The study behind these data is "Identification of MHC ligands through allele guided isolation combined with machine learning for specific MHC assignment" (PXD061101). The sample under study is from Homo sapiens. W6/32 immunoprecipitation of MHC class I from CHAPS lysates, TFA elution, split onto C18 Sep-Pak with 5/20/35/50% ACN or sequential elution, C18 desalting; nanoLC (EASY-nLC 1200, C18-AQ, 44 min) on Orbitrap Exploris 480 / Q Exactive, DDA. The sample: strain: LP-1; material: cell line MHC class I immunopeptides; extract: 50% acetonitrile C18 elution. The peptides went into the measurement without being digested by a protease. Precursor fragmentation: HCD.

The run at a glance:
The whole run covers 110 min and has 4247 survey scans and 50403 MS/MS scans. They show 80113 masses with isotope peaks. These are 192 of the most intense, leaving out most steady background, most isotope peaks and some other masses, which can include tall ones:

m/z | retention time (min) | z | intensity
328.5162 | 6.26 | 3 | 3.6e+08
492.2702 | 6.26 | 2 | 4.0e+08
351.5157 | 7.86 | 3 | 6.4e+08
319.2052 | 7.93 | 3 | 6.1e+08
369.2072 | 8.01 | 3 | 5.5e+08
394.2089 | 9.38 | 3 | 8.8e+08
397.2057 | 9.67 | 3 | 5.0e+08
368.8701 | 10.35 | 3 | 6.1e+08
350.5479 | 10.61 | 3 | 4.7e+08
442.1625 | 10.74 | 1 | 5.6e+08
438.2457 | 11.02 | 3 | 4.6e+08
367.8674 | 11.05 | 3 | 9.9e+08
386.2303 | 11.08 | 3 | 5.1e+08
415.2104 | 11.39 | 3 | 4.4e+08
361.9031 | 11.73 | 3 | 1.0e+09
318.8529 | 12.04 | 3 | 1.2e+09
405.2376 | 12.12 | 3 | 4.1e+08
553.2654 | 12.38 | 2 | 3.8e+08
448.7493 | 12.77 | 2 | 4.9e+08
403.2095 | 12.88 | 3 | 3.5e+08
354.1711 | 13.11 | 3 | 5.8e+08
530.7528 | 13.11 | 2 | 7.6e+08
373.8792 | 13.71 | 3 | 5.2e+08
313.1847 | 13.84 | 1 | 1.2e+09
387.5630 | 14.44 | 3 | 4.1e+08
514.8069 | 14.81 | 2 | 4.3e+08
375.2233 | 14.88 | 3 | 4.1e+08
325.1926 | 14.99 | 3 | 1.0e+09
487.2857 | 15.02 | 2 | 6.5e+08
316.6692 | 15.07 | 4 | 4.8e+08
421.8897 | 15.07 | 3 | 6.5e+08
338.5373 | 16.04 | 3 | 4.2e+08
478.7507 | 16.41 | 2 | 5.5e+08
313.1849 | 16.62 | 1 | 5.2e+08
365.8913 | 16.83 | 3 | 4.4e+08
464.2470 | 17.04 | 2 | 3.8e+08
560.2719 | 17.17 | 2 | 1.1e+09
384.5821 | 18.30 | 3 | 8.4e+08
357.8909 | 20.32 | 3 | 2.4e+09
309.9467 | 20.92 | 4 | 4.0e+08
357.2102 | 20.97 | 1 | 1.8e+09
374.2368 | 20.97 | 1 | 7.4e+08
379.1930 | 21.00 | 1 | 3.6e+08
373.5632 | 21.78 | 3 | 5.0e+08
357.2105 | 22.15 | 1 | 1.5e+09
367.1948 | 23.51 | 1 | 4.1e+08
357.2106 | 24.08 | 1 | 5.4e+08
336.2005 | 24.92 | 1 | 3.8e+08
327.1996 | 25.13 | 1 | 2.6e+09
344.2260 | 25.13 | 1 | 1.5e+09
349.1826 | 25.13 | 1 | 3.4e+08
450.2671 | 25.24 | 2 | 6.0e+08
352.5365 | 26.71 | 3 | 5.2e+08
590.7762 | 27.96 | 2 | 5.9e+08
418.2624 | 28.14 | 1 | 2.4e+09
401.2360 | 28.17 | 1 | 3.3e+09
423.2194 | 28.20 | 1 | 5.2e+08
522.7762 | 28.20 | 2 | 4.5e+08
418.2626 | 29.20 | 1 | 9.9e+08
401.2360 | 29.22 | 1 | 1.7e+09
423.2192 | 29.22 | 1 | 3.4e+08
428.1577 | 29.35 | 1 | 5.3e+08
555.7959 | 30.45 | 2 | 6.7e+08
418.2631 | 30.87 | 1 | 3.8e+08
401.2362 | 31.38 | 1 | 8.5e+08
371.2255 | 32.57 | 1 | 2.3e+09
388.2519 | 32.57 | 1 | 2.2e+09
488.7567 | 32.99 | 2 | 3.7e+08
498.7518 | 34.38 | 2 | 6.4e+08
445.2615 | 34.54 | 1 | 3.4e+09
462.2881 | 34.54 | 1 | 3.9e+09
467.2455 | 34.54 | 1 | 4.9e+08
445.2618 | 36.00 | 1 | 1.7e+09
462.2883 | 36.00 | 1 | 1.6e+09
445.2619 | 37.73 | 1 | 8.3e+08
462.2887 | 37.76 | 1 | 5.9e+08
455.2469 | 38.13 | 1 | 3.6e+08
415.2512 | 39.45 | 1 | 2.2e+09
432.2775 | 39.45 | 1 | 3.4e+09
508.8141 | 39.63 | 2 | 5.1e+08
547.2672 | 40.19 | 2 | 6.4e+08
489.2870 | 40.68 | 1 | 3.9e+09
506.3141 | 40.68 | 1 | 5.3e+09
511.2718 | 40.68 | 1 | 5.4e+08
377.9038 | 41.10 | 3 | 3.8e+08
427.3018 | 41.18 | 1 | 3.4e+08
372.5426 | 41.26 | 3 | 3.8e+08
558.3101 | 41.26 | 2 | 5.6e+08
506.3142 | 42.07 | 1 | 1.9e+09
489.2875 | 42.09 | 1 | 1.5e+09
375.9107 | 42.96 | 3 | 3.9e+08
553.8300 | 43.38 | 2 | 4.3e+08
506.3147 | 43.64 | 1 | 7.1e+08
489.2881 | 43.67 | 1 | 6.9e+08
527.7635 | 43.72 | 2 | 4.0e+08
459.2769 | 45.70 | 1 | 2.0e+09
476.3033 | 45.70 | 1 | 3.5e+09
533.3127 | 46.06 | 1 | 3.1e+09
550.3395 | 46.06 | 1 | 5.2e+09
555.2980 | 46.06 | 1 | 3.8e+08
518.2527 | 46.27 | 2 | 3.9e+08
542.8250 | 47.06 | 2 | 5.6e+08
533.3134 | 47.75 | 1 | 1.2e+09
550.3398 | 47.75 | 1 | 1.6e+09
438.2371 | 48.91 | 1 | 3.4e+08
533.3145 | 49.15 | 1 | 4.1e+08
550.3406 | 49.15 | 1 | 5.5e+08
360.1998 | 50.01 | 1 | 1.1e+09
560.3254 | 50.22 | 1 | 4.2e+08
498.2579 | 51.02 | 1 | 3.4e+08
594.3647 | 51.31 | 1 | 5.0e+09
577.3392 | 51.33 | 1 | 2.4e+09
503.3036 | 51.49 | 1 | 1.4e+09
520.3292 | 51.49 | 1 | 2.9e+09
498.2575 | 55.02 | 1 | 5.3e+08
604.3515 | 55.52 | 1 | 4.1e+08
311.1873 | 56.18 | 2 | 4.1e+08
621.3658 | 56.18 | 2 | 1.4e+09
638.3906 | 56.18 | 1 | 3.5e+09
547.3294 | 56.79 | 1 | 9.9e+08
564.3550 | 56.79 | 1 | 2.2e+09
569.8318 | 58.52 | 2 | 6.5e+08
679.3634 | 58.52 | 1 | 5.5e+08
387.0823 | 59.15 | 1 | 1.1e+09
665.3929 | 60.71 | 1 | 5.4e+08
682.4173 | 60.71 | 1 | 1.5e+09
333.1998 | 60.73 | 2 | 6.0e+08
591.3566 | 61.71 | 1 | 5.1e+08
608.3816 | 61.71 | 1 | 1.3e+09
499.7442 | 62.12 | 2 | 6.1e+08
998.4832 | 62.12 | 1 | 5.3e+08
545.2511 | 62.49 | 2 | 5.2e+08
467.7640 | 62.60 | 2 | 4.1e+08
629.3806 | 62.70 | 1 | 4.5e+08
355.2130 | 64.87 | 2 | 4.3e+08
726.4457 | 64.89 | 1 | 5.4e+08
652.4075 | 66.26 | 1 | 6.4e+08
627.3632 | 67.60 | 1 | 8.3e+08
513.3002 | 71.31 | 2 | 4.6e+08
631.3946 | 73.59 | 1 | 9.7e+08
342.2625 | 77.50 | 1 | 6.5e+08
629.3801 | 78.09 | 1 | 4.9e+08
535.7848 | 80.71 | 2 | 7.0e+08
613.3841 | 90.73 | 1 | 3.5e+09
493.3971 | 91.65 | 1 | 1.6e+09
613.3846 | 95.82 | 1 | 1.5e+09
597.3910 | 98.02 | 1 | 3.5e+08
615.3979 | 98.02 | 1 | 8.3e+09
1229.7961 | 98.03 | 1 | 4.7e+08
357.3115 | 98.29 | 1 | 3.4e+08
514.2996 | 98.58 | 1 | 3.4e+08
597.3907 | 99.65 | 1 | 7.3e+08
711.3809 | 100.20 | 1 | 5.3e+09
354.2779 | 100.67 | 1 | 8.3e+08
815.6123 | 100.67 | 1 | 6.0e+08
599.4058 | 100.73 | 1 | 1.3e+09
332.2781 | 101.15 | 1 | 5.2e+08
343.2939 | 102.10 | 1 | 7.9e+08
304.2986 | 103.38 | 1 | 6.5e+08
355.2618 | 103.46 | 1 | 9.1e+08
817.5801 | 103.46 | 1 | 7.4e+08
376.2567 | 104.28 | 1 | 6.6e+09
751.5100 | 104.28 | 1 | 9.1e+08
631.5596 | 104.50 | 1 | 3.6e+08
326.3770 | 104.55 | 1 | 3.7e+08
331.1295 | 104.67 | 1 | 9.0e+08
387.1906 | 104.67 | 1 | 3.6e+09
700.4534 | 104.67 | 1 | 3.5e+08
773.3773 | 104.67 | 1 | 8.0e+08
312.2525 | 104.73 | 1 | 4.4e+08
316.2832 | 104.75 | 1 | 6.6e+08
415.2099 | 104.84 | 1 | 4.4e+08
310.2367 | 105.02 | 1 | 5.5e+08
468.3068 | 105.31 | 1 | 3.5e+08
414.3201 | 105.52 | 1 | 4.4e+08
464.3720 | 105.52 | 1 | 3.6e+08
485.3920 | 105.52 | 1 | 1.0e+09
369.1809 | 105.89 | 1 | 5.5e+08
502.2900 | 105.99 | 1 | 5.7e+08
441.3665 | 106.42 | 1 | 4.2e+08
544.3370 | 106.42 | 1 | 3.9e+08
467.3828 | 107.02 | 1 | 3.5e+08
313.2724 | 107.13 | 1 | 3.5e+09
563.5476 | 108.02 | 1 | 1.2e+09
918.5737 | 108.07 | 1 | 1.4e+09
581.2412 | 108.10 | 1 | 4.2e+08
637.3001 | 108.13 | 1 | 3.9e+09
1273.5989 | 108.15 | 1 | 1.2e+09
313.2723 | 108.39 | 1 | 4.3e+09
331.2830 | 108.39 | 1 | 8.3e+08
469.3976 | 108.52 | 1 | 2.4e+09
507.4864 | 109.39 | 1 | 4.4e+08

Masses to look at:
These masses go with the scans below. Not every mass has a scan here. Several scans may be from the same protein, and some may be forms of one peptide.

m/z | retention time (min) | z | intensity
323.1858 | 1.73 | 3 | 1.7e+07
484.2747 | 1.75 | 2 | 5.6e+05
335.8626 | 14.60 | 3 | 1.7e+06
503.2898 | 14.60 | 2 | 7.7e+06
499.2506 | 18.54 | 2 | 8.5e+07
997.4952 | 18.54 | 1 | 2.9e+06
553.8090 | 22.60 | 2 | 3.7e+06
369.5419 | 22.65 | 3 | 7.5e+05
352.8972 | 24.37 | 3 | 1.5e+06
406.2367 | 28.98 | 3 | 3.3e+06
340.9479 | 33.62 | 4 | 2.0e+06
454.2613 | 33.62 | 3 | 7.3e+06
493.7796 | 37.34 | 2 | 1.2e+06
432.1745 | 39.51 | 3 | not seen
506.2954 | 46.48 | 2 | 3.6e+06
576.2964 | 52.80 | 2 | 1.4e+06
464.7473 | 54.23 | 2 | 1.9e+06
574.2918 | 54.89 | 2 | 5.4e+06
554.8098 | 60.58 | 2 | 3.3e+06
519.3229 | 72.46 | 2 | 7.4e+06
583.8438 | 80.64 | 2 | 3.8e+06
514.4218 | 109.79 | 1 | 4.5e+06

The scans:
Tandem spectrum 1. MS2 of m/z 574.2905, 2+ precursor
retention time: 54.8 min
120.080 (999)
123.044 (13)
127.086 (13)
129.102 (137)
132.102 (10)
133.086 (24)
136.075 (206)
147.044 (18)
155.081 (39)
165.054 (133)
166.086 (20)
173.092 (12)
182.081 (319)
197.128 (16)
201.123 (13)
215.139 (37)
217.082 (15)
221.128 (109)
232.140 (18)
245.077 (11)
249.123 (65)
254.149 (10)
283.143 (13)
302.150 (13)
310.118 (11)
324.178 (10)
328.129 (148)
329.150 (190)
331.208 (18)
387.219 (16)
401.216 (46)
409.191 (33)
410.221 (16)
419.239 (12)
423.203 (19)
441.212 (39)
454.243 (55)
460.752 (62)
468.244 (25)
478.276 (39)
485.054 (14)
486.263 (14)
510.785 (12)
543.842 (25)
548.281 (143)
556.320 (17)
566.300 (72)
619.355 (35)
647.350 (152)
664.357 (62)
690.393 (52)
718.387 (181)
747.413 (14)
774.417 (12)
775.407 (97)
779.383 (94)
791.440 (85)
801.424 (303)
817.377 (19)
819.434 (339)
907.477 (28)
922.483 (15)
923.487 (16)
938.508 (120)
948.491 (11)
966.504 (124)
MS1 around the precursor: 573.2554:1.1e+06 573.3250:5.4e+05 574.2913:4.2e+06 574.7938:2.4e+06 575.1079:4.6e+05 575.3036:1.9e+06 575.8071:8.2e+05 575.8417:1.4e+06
Best hit: RVYEVATFY (0.99)
Annotation: y1 182.081 | y2 329.150 | b3 419.239 | b4 548.281 | b5 647.350 | b5++ 324.178 | b6 718.387 | b7 819.434 | b7++ 410.221 | b8 966.504 | b7-H2O 801.424 | b7-H2O++ 401.216 | b8-H2O 948.491 | a5 619.355 | a6 690.393 | a7 791.440 | a8 938.508 | internal-AT-H2O 155.081 | internal-AT 173.092 | internal-TF-CO 221.128 | internal-TF 249.123 | immonium F 120.080 | immonium Y 136.075

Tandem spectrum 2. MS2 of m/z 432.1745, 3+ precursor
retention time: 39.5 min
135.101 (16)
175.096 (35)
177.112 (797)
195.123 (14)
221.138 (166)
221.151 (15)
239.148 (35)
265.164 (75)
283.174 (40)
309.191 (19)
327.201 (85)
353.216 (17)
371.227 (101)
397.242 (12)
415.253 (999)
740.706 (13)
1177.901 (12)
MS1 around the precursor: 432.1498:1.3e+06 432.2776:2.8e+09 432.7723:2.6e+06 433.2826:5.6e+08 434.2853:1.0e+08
Best hit: unassigned

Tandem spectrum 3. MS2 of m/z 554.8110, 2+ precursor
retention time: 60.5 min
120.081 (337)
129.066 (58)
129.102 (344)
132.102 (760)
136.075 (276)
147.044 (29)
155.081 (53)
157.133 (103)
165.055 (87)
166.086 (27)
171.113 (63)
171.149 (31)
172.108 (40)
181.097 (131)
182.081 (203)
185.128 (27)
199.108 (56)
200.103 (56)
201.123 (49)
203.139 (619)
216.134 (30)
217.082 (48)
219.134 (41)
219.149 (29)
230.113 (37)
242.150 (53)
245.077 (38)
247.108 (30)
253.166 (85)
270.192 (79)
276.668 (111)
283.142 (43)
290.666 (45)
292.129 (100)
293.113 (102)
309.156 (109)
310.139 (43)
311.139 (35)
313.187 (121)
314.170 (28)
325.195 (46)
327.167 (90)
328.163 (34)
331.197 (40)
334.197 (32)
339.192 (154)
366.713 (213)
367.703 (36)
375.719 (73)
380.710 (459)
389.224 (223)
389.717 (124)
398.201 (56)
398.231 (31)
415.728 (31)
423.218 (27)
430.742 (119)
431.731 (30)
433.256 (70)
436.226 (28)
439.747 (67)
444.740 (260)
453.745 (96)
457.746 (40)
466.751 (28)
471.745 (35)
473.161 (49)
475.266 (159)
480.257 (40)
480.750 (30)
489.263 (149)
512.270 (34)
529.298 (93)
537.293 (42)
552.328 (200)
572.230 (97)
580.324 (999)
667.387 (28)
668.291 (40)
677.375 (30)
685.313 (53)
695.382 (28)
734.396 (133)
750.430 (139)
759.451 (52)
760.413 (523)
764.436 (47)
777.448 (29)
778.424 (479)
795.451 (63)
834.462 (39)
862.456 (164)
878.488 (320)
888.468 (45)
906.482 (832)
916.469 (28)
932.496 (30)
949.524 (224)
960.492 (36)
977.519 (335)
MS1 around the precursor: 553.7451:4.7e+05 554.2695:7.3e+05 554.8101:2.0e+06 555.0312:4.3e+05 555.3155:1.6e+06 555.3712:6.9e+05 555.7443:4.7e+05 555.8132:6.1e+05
Best hit: IRYFPTQAL (0.99)
Annotation: y1 132.102 | y2 203.139 | y3 331.197 | y5 529.298 | b2 270.192 | b3 433.256 | b4 580.324 | b4++ 290.666 | b5 677.375 | b5++ 339.192 | b6 778.424 | b6++ 389.717 | b7 906.482 | b7++ 453.745 | b8 977.519 | b8++ 489.263 | y2-H2O 185.128 | y3-H2O 313.187 | y3-NH3 314.170 | y5-NH3 512.270 | b2-NH3 253.166 | b6-H2O 760.413 | b6-H2O++ 380.710 | b7-H2O 888.468 | b7-H2O++ 444.740 | b8-NH3 960.492 | b8-H2O++ 480.257 | b8-NH3++ 480.750 | a4 552.328 | a6 750.430 | a7 878.488 | a8 949.524 | internal-PT-CO 171.113 | internal-QA-CO 172.108 | internal-PT-H2O 181.097 | internal-PT 199.108 | internal-QA 200.103 | internal-TQ 230.113 | internal-YF-CO 283.142 | internal-PTQ-H2O 309.156 | internal-YF 311.139 | internal-PTQ 327.167 | internal-PTQA 398.201 | immonium F 120.081 | immonium Y 136.075

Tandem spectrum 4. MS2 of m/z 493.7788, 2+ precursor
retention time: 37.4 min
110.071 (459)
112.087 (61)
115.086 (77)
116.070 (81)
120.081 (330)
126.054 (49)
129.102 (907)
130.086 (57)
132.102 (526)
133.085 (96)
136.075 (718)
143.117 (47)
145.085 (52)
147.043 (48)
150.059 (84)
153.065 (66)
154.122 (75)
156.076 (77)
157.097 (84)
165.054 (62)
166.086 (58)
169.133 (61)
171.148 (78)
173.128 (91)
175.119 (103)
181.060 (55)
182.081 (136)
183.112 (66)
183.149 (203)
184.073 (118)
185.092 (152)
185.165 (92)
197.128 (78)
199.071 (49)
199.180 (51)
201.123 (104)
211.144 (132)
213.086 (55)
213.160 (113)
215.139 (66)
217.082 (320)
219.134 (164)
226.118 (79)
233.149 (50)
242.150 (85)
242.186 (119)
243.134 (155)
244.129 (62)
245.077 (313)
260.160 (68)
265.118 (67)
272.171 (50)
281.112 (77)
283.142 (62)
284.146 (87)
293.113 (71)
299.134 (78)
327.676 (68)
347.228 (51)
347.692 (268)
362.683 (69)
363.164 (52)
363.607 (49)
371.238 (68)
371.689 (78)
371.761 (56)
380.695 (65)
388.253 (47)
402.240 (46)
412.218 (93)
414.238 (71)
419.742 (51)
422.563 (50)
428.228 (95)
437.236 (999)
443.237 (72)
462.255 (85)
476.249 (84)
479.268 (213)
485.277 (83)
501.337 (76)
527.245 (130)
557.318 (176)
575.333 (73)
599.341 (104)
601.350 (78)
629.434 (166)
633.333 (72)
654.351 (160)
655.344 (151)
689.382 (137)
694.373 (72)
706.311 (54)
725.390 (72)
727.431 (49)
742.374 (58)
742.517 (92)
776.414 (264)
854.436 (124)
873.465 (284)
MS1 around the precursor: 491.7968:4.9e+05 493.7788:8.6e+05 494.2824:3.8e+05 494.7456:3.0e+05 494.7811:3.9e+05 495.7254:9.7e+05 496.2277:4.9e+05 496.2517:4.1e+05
Best hit: IPSNIDKSL (0.99)
Annotation: y1 132.102 | y2 219.134 | y3 347.228 | y4 462.255 | y6 689.382 | y7 776.414 | y8 873.465 | y8++ 437.236 | b2 211.144 | b4 412.218 | b8++ 428.228 | y2-H2O 201.123 | a2 183.149 | internal-PSN 299.134 | internal-PSNID 527.245 | internal-PSNIDK 655.344

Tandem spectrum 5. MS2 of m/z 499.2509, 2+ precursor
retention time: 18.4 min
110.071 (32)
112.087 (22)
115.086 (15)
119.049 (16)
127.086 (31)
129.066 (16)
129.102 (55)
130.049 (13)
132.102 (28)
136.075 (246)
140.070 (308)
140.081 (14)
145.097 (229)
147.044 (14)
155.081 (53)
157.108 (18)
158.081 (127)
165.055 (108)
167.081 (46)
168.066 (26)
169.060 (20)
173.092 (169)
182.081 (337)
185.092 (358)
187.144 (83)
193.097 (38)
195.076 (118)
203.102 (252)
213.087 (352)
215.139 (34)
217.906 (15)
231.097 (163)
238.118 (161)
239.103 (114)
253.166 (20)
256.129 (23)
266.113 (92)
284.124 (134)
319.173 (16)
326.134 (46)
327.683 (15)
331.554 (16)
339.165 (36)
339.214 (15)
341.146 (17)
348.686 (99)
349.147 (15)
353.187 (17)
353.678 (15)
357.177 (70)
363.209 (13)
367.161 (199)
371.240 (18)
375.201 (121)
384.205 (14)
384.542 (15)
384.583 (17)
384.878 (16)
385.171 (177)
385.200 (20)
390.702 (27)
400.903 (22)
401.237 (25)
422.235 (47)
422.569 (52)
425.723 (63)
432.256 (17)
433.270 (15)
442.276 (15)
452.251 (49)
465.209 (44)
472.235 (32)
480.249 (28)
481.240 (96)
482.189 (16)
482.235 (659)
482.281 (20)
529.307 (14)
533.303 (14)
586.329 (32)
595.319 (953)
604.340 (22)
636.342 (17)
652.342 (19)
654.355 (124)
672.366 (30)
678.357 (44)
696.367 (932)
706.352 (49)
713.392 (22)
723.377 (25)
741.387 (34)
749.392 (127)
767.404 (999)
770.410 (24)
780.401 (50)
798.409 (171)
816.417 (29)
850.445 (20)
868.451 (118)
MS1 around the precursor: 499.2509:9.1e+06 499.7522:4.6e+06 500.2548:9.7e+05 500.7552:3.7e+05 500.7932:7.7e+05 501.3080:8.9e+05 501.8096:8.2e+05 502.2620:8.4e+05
Best hit: ETATLRSGY (0.99)
Annotation: y1 182.081 | y2 239.103 | y3 326.134 | y4 482.235 | y5 595.319 | y6 696.367 | y6++ 348.686 | y7 767.404 | y7++ 384.205 | y8 868.451 | b2 231.097 | b6 672.366 | b8 816.417 | y4-NH3 465.209 | y6-H2O 678.357 | y7-H2O 749.392 | y7-H2O++ 375.201 | y8-H2O 850.445 | y8-H2O++ 425.723 | b2-H2O 213.087 | b3-H2O 284.124 | b4-H2O 385.171 | b6-H2O 654.355 | b6-H2O++ 327.683 | b7-H2O 741.387 | b8-H2O 798.409 | a2 203.102 | internal-TA-CO 145.097 | internal-TA-H2O 155.081 | internal-TA 173.092 | internal-TL-CO 187.144 | internal-TL 215.139 | internal-TLR 371.240 | internal-ATLR 442.276 | immonium R-NH3 112.087 | immonium Y 136.075

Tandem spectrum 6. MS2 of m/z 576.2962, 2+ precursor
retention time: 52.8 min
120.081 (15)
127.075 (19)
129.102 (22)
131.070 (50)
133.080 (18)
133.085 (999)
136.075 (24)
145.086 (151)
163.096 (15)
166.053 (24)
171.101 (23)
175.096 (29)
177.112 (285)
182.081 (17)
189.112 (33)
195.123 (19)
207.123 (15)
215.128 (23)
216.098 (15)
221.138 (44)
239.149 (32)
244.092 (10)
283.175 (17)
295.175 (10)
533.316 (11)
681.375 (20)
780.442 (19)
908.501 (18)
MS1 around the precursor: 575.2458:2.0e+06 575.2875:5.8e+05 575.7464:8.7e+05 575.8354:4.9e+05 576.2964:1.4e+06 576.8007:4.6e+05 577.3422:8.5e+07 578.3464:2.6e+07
Best hit: NEQVLRFVM[Oxidation] (0.90)
Annotation: y1 166.053 | y5 681.375 | y6 780.442 | y7 908.501 | b2 244.092 | a2 216.098 | immonium F 120.081

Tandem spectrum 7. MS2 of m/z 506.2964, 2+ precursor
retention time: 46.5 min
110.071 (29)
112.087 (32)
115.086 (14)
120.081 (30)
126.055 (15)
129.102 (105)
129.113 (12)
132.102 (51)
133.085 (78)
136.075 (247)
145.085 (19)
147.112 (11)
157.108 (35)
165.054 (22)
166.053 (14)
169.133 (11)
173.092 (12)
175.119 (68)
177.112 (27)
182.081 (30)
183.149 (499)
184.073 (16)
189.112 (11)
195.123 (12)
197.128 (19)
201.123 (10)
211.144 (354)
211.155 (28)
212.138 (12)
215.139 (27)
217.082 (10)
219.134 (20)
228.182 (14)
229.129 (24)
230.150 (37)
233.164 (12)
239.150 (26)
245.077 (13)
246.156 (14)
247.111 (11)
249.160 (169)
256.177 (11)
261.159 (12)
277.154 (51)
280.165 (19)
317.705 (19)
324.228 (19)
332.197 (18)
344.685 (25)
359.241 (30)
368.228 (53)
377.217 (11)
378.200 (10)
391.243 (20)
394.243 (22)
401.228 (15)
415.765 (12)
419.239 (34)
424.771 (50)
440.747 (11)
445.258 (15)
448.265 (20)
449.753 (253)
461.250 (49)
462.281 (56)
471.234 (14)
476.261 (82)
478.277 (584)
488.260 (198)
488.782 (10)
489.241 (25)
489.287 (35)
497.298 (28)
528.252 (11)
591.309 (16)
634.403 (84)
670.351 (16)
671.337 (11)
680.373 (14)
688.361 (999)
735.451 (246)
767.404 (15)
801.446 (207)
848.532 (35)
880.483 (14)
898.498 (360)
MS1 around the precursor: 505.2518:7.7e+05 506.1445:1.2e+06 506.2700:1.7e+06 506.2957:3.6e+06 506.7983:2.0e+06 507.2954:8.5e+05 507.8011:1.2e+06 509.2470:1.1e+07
Best hit: IPIPRSESL (0.99)
Annotation: y1 132.102 | y2 219.134 | y5 591.309 | y6 688.361 | y6++ 344.685 | y7 801.446 | y7++ 401.228 | y8 898.498 | y8++ 449.753 | b2 211.144 | b3 324.228 | b8 880.483 | b8++ 440.747 | y2-H2O 201.123 | y6-H2O 670.351 | y6-NH3 671.337 | a2 183.149 | internal-SE 217.082 | internal-PIPRSE 680.373 | immonium R-NH3 112.087 | immonium R 129.113

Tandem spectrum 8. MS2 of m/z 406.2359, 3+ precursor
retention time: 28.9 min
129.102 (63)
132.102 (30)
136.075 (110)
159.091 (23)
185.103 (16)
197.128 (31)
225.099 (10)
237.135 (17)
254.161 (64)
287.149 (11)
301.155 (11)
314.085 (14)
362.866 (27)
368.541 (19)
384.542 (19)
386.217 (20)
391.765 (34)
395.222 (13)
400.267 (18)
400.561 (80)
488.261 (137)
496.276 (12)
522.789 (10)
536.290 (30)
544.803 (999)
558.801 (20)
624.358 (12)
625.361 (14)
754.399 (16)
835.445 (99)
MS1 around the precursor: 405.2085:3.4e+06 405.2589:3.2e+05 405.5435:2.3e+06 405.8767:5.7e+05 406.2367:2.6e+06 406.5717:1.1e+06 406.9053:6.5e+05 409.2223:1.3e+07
Best hit: KPRPTYRWL (0.99)
Annotation: y1 132.102 | y6 835.445 | y7++ 496.276 | y8++ 544.803 | y8-NH3++ 536.290 | precursor-NH3+++ 400.561 | internal-PR 254.161 | immonium Y 136.075 | immonium W 159.091

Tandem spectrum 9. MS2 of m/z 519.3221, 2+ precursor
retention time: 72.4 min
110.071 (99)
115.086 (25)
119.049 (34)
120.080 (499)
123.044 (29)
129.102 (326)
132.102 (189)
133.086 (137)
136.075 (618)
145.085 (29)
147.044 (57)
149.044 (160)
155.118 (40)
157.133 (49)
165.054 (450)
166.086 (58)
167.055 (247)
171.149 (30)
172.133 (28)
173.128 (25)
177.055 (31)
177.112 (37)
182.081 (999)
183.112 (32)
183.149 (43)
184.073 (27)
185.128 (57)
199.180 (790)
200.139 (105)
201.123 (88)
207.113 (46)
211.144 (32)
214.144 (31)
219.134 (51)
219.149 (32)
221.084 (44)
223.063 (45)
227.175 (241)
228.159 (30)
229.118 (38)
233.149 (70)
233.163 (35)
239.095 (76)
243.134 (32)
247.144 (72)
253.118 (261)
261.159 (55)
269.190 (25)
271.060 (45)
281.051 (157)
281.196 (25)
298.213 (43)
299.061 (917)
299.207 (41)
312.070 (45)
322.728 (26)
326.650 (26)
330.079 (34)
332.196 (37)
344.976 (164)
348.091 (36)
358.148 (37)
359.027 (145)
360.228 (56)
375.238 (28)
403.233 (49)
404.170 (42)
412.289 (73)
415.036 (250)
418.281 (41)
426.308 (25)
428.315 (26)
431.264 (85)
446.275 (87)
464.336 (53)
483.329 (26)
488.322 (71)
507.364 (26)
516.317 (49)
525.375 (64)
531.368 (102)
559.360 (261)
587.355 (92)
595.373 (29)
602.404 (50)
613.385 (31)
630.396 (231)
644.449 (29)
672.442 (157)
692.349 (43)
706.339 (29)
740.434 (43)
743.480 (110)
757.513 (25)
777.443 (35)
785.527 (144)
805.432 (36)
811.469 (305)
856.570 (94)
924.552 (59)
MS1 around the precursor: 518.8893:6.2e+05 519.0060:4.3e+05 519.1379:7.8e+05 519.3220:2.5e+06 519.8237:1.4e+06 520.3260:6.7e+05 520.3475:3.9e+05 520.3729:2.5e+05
Best hit: IIAKVFLAY (0.99)
Annotation: y1 182.081 | y2 253.118 | y6 740.434 | y7 811.469 | y8 924.552 | b2 227.175 | b3 298.213 | b4 426.308 | b5 525.375 | b6 672.442 | b7 785.527 | b8 856.570 | b5-H2O 507.364 | a2 199.180 | a6 644.449 | internal-AKV 299.207 | internal-FLA 332.196 | internal-VFL 360.228 | internal-KVF 375.238 | internal-IAKV 412.289 | internal-VFLA 431.264 | internal-AKVF 446.275 | internal-KVFL 488.322 | immonium F 120.080 | immonium Y 136.075

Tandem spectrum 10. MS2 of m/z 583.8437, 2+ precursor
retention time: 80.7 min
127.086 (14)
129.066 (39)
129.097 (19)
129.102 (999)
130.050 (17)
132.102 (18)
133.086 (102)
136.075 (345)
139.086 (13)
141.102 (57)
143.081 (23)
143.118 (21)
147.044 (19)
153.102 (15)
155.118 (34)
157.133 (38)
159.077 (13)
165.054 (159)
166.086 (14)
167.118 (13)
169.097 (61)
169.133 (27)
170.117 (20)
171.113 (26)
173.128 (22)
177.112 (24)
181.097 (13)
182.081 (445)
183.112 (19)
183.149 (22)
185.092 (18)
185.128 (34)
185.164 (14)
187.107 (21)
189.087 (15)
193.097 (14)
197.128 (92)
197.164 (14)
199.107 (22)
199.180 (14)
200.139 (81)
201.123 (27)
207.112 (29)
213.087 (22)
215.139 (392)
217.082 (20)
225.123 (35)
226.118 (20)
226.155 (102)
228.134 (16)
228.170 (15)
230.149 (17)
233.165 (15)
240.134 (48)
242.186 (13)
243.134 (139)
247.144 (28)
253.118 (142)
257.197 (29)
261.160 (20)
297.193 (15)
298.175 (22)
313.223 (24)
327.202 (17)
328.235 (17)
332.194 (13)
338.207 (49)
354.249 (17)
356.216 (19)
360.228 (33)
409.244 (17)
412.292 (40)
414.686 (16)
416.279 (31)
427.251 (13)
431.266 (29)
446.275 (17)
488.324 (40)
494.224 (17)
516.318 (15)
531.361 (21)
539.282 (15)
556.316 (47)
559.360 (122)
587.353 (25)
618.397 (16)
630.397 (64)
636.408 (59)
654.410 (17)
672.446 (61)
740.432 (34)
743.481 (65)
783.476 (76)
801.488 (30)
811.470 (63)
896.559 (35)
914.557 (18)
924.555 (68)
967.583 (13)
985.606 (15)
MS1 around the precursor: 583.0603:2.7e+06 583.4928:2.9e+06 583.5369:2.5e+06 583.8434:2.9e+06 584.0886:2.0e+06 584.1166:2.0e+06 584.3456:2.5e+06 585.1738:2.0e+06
Compared with scan 9, this peptide measures about 129.04 Da heavier. Recurring here: that scan's y1, y2, y6, y7 and y8. Moved by the same mass: that scan's b2 to 356.216 (b3 here), b3 to 427.251 (b4 here), b6 to 801.488 (b7 here), b8 to 985.606 (b9 here).
Best hit: EIIAKVFLAY (0.99)
Annotation: y1 182.081 | y2 253.118 | y6 740.432 | y7 811.470 | y8 924.555 | b2 243.134 | b3 356.216 | b4 427.251 | b7 801.488 | b9 985.606 | b2-H2O 225.123 | b3-H2O 338.207 | b4-H2O 409.244 | b6-H2O 636.408 | b7-H2O 783.476 | b8-H2O 896.559 | a2 215.139 | internal-IAK 313.223 | internal-FLA 332.194 | internal-VFL 360.228 | internal-IAKV 412.292 | internal-VFLA 431.266 | internal-AKVF 446.275 | internal-KVFL 488.324 | immonium Y 136.075

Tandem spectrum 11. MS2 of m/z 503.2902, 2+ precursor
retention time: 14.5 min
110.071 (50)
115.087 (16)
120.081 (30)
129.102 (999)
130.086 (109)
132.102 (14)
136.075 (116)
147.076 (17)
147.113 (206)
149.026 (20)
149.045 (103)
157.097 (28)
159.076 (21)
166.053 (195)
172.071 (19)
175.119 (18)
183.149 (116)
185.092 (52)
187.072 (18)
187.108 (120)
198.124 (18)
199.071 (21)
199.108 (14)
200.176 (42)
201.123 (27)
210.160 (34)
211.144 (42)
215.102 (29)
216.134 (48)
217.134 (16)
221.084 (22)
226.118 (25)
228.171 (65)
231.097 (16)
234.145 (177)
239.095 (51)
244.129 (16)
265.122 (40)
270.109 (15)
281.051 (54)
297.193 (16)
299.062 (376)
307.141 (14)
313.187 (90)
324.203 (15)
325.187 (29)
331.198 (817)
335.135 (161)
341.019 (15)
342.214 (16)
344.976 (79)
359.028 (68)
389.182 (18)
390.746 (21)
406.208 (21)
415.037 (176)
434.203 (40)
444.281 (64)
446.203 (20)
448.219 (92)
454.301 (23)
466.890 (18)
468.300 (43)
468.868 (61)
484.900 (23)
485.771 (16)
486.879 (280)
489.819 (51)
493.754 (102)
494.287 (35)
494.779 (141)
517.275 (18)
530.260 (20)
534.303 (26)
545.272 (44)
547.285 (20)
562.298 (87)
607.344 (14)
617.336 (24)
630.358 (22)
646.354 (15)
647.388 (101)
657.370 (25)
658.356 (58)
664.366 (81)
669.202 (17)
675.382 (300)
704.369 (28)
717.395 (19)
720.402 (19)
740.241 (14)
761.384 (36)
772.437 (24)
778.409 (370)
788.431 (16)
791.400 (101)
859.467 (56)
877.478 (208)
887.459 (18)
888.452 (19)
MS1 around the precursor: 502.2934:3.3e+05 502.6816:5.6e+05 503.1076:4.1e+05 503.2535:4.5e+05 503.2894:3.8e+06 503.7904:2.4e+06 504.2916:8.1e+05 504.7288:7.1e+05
Best hit: KVNGYIPSK (0.99)
Annotation: y1 147.113 | y2 234.145 | y3 331.198 | y4 444.281 | y5 607.344 | y6 664.366 | y7 778.409 | y8 877.478 | b2 228.171 | b3 342.214 | b5 562.298 | b6 675.382 | b7 772.437 | b8 859.467 | y1-H2O 129.102 | y1-NH3 130.086 | y2-H2O 216.134 | y3-H2O 313.187 | y6-H2O 646.354 | y7-NH3 761.384 | b2-H2O 210.160 | b2-NH3 211.144 | b3-H2O 324.203 | b3-NH3 325.187 | b5-NH3 545.272 | b6-H2O 657.370 | b6-NH3 658.356 | a2 200.176 | a5 534.303 | a6 647.388 | precursor-H2O++ 494.287 | precursor-NH3++ 494.779 | internal-PS-CO 157.097 | internal-NG 172.071 | internal-PS 185.092 | internal-NGY 335.135 | internal-VNGY 434.203 | internal-NGYI 448.219 | immonium Y 136.075

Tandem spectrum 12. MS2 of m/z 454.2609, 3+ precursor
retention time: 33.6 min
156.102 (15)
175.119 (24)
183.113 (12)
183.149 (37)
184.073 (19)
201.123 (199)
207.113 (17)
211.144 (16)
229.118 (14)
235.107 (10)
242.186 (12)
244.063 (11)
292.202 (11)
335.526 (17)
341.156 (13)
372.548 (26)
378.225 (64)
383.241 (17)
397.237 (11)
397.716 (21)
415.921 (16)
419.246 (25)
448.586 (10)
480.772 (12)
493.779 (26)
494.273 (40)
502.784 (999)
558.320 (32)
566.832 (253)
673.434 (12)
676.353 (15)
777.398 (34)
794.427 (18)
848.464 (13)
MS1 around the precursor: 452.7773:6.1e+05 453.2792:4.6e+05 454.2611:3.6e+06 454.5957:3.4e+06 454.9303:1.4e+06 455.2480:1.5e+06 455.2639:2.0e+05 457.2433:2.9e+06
Best hit: DIKPLTSFRQR (0.99)
Annotation: y1 175.119 | y6 794.427 | y6++ 397.716 | y8++ 502.784 | y8+++ 335.526 | y9++ 566.832 | y9+++ 378.225 | y10+++ 415.921 | b2 229.118 | y5-NH3 676.353 | y6-NH3 777.398 | y8-H2O++ 493.779 | y8-NH3++ 494.273 | y9-NH3++ 558.320 | a2 201.123 | precursor-NH3+++ 448.586 | internal-PL-CO 183.149 | internal-SF-CO 207.113 | internal-PL 211.144 | internal-SF 235.107 | internal-IK 242.186

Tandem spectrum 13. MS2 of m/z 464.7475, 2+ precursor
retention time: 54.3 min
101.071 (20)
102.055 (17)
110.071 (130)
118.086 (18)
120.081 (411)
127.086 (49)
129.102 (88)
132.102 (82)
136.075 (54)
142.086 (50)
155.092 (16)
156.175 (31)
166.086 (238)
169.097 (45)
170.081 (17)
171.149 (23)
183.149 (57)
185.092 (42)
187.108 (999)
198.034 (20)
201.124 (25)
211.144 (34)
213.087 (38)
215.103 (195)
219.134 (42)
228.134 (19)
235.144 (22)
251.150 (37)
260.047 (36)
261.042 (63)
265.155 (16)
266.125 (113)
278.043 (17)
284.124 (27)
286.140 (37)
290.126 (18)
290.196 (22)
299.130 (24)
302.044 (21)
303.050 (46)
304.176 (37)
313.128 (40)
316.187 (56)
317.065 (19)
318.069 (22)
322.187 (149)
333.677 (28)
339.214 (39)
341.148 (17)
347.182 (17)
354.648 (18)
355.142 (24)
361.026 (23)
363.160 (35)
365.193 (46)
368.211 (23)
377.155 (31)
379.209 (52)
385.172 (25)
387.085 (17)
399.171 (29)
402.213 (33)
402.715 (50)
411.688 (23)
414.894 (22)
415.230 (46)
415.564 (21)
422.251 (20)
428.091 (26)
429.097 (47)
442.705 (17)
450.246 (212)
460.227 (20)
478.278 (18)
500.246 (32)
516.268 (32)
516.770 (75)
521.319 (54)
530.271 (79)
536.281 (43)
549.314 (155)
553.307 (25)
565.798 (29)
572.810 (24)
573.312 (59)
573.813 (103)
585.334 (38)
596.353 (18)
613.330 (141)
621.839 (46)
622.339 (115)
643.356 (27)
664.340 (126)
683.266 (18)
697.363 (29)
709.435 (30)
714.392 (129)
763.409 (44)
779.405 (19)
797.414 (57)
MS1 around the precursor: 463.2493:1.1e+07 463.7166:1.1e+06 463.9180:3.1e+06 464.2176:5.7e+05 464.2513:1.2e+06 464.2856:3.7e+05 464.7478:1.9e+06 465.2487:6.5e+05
Best hit: DVALHQVF (0.99)
Annotation: y1 166.086 | y2 265.155 | y4 530.271 | y5 643.356 | y6 714.392 | b2 215.103 | b3 286.140 | b5 536.281 | b6 664.340 | b7 763.409 | y6-NH3 697.363 | a2 187.108 | internal-QV 228.134 | internal-LH 251.150 | internal-HQ 266.125 | internal-ALH 322.187 | internal-HQV 365.193 | internal-LHQ 379.209 | internal-ALHQ 450.246 | internal-LHQV 478.278 | immonium Q 101.071 | immonium H 110.071 | immonium F 120.081

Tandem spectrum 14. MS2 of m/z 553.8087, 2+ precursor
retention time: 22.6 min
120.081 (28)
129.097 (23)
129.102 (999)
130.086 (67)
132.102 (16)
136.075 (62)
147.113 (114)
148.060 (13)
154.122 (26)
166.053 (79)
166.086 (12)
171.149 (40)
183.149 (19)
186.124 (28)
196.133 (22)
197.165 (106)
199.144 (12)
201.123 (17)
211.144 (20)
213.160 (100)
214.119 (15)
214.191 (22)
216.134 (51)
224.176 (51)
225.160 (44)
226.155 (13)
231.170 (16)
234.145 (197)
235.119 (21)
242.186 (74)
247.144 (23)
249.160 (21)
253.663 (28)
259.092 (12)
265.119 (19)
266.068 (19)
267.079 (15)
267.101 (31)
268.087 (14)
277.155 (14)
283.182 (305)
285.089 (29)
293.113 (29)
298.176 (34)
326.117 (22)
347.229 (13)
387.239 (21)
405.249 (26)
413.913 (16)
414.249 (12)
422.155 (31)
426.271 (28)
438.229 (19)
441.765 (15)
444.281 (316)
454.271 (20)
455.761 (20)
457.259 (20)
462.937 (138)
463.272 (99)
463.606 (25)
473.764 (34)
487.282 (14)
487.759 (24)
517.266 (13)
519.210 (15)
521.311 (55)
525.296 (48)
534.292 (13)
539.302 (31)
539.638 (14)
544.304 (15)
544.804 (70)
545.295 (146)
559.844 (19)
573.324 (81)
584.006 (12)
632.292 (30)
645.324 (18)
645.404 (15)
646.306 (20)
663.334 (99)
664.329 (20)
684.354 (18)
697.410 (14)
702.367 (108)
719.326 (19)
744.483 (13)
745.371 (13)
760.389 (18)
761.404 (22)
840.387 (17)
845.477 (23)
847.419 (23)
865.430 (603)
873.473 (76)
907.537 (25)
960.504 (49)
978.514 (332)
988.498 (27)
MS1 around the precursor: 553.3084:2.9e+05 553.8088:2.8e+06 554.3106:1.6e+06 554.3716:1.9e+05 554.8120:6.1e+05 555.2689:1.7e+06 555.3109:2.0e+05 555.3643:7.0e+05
Best hit: KLYEEPLSK (0.99)
Annotation: y1 147.113 | y2 234.145 | y3 347.229 | y4 444.281 | y5 573.324 | y6 702.367 | y7 865.430 | y8 978.514 | b2 242.186 | b3 405.249 | b4 534.292 | b5 663.334 | b6 760.389 | b7 873.473 | b8 960.504 | y1-H2O 129.102 | y1-NH3 130.086 | y2-H2O 216.134 | y4-H2O 426.271 | y6-H2O 684.354 | y7-H2O 847.419 | b2-H2O 224.176 | b2-NH3 225.160 | b3-H2O 387.239 | b4-NH3 517.266 | b5-H2O 645.324 | b5-NH3 646.306 | a2 214.191 | a7 845.477 | precursor-H2O++ 544.804 | precursor-NH3++ 545.295 | internal-PL-CO 183.149 | internal-LS 201.123 | internal-PL 211.144 | internal-LY-CO 249.160 | internal-EE 259.092 | internal-YE-CO 265.119 | internal-LY 277.155 | internal-YE 293.113 | internal-PLS 298.176 | internal-YEE 422.155 | internal-YEEP 519.210 | immonium Y 136.075

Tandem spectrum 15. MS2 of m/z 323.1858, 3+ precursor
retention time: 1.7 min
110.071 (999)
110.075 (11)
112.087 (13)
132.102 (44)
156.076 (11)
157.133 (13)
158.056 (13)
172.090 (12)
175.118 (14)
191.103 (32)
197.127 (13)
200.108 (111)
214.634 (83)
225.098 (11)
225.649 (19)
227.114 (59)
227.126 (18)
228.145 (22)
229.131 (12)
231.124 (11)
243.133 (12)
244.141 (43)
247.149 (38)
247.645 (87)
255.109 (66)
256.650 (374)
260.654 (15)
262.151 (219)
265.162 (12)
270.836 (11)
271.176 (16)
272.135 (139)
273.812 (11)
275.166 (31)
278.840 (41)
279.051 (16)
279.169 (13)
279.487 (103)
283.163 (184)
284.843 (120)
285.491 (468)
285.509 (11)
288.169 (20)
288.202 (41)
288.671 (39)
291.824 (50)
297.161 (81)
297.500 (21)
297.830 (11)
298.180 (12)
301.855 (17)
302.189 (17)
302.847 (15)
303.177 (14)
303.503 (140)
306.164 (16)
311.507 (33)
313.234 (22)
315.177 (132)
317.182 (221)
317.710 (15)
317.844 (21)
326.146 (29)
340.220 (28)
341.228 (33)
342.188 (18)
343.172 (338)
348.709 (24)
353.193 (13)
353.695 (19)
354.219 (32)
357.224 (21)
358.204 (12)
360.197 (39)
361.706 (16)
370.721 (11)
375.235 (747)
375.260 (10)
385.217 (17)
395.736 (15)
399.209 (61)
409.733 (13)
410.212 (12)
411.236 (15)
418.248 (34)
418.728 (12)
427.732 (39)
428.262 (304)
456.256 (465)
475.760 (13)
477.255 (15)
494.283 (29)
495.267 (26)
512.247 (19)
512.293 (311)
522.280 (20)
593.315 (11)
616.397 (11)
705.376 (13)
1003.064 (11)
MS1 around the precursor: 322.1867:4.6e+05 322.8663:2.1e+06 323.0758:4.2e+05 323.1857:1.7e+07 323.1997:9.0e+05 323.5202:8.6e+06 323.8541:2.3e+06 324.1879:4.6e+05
Best hit: DRAIHSRL (0.99)
Annotation: y1 132.102 | y2 288.202 | y3 375.235 | y4 512.293 | y4++ 256.650 | y6++ 348.709 | y7+++ 284.843 | b2 272.135 | b3 343.172 | b3++ 172.090 | b4 456.256 | b5 593.315 | b5++ 297.161 | b7++ 418.728 | y2-NH3 271.176 | y3-H2O 357.224 | y4-H2O 494.283 | y4-NH3 495.267 | y4-H2O++ 247.645 | y7-NH3++ 418.248 | b2-NH3 255.109 | b3-NH3 326.146 | b7-NH3++ 410.212 | a2 244.141 | a3 315.177 | a4 428.262 | precursor-H2O+++ 317.182 | internal-HS 225.098 | internal-RA 228.145 | internal-RAI 341.228 | immonium H 110.071 | immonium R-NH3 112.087

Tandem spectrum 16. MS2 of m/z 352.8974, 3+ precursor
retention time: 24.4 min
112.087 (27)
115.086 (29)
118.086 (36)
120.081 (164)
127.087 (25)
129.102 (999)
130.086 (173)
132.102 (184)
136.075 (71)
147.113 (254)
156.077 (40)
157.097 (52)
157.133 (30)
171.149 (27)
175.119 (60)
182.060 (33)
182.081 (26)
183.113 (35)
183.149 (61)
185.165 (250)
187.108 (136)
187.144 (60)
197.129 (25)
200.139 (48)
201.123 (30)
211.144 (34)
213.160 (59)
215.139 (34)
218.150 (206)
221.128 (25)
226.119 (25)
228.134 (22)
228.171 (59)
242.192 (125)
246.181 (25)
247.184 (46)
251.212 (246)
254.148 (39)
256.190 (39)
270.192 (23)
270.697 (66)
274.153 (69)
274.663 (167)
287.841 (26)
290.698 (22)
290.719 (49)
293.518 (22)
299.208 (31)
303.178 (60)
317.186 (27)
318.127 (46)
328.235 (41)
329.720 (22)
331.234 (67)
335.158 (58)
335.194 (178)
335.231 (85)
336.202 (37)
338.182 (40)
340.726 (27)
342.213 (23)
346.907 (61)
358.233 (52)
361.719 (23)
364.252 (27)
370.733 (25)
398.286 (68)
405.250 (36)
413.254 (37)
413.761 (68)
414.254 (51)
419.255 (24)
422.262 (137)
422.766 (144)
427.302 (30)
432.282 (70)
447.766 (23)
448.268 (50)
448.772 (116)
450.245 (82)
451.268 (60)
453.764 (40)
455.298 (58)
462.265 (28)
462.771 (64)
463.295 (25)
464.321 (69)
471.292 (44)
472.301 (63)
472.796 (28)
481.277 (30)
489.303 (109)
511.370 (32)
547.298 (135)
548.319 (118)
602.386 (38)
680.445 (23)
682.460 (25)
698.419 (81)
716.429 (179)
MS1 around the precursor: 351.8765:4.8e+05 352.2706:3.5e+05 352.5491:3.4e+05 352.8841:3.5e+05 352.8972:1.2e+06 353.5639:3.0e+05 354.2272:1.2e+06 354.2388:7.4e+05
Best hit: LVKNLGTIAK (0.99)
Annotation: y1 147.113 | y2 218.150 | y3 331.234 | y4 432.282 | y5 489.303 | y6 602.386 | y7 716.429 | y8++ 422.766 | y9++ 472.301 | b2 213.160 | b4 455.298 | y1-H2O 129.102 | y1-NH3 130.086 | y2-H2O 200.139 | y2-NH3 201.123 | y5-H2O 471.292 | y7-H2O 698.419 | y8-H2O++ 413.761 | y8-NH3++ 414.254 | y9-H2O++ 463.295 | a2 185.165 | a4 427.302 | internal-VKN 342.213

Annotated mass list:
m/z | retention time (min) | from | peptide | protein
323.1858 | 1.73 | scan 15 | DRAIHSRL | PEX1
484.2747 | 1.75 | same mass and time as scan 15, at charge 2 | DRAIHSRL | PEX1
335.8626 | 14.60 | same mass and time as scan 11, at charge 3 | KVNGYIPSK | CNTN5
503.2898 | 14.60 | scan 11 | KVNGYIPSK | CNTN5
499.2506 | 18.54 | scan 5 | ETATLRSGY | HSP90B1
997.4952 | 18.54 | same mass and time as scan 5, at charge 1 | ETATLRSGY | HSP90B1
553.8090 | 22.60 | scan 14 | KLYEEPLSK | ATR
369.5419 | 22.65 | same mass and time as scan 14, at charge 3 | KLYEEPLSK | ATR
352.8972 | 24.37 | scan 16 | LVKNLGTIAK | HSP90B1
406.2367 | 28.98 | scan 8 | KPRPTYRWL | CNTN5
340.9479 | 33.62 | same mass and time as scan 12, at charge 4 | DIKPLTSFRQR | LBR
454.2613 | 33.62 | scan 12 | DIKPLTSFRQR | LBR
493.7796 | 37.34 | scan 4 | IPSNIDKSL | DDX6
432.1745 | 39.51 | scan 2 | unknown | -
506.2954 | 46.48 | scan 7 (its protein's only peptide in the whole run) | IPIPRSESL | VWA8 (rests on one peptide)
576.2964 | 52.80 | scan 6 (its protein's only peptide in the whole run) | NEQVLRFVM[Oxidation] | IGF1R (rests on one peptide)
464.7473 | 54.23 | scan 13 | DVALHQVF | PAM
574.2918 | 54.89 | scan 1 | RVYEVATFY | NDUFV2
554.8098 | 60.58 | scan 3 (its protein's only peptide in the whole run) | IRYFPTQAL | SLC25A5 (or a close relative) (rests on one peptide)
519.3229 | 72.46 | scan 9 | IIAKVFLAY | ATR
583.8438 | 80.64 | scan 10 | EIIAKVFLAY | ATR
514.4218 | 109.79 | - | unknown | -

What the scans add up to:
- Scans 5 and 16: 2 peptides of Endoplasmin (HSP90B1, P14625). These scans cover residues 159-168 and 719-727 of its 803 residues.
- Scans 8 and 11: 2 peptides of Contactin-5 (CNTN5, O94779). These scans cover residues 336-344 and 416-424 of its 1100 residues.
- Scans 9, 10 and 14: 3 peptides of Serine/threonine-protein kinase ATR (ATR, Q13535). These scans cover residues 289-297 and 2162-2171 of its 2644 residues.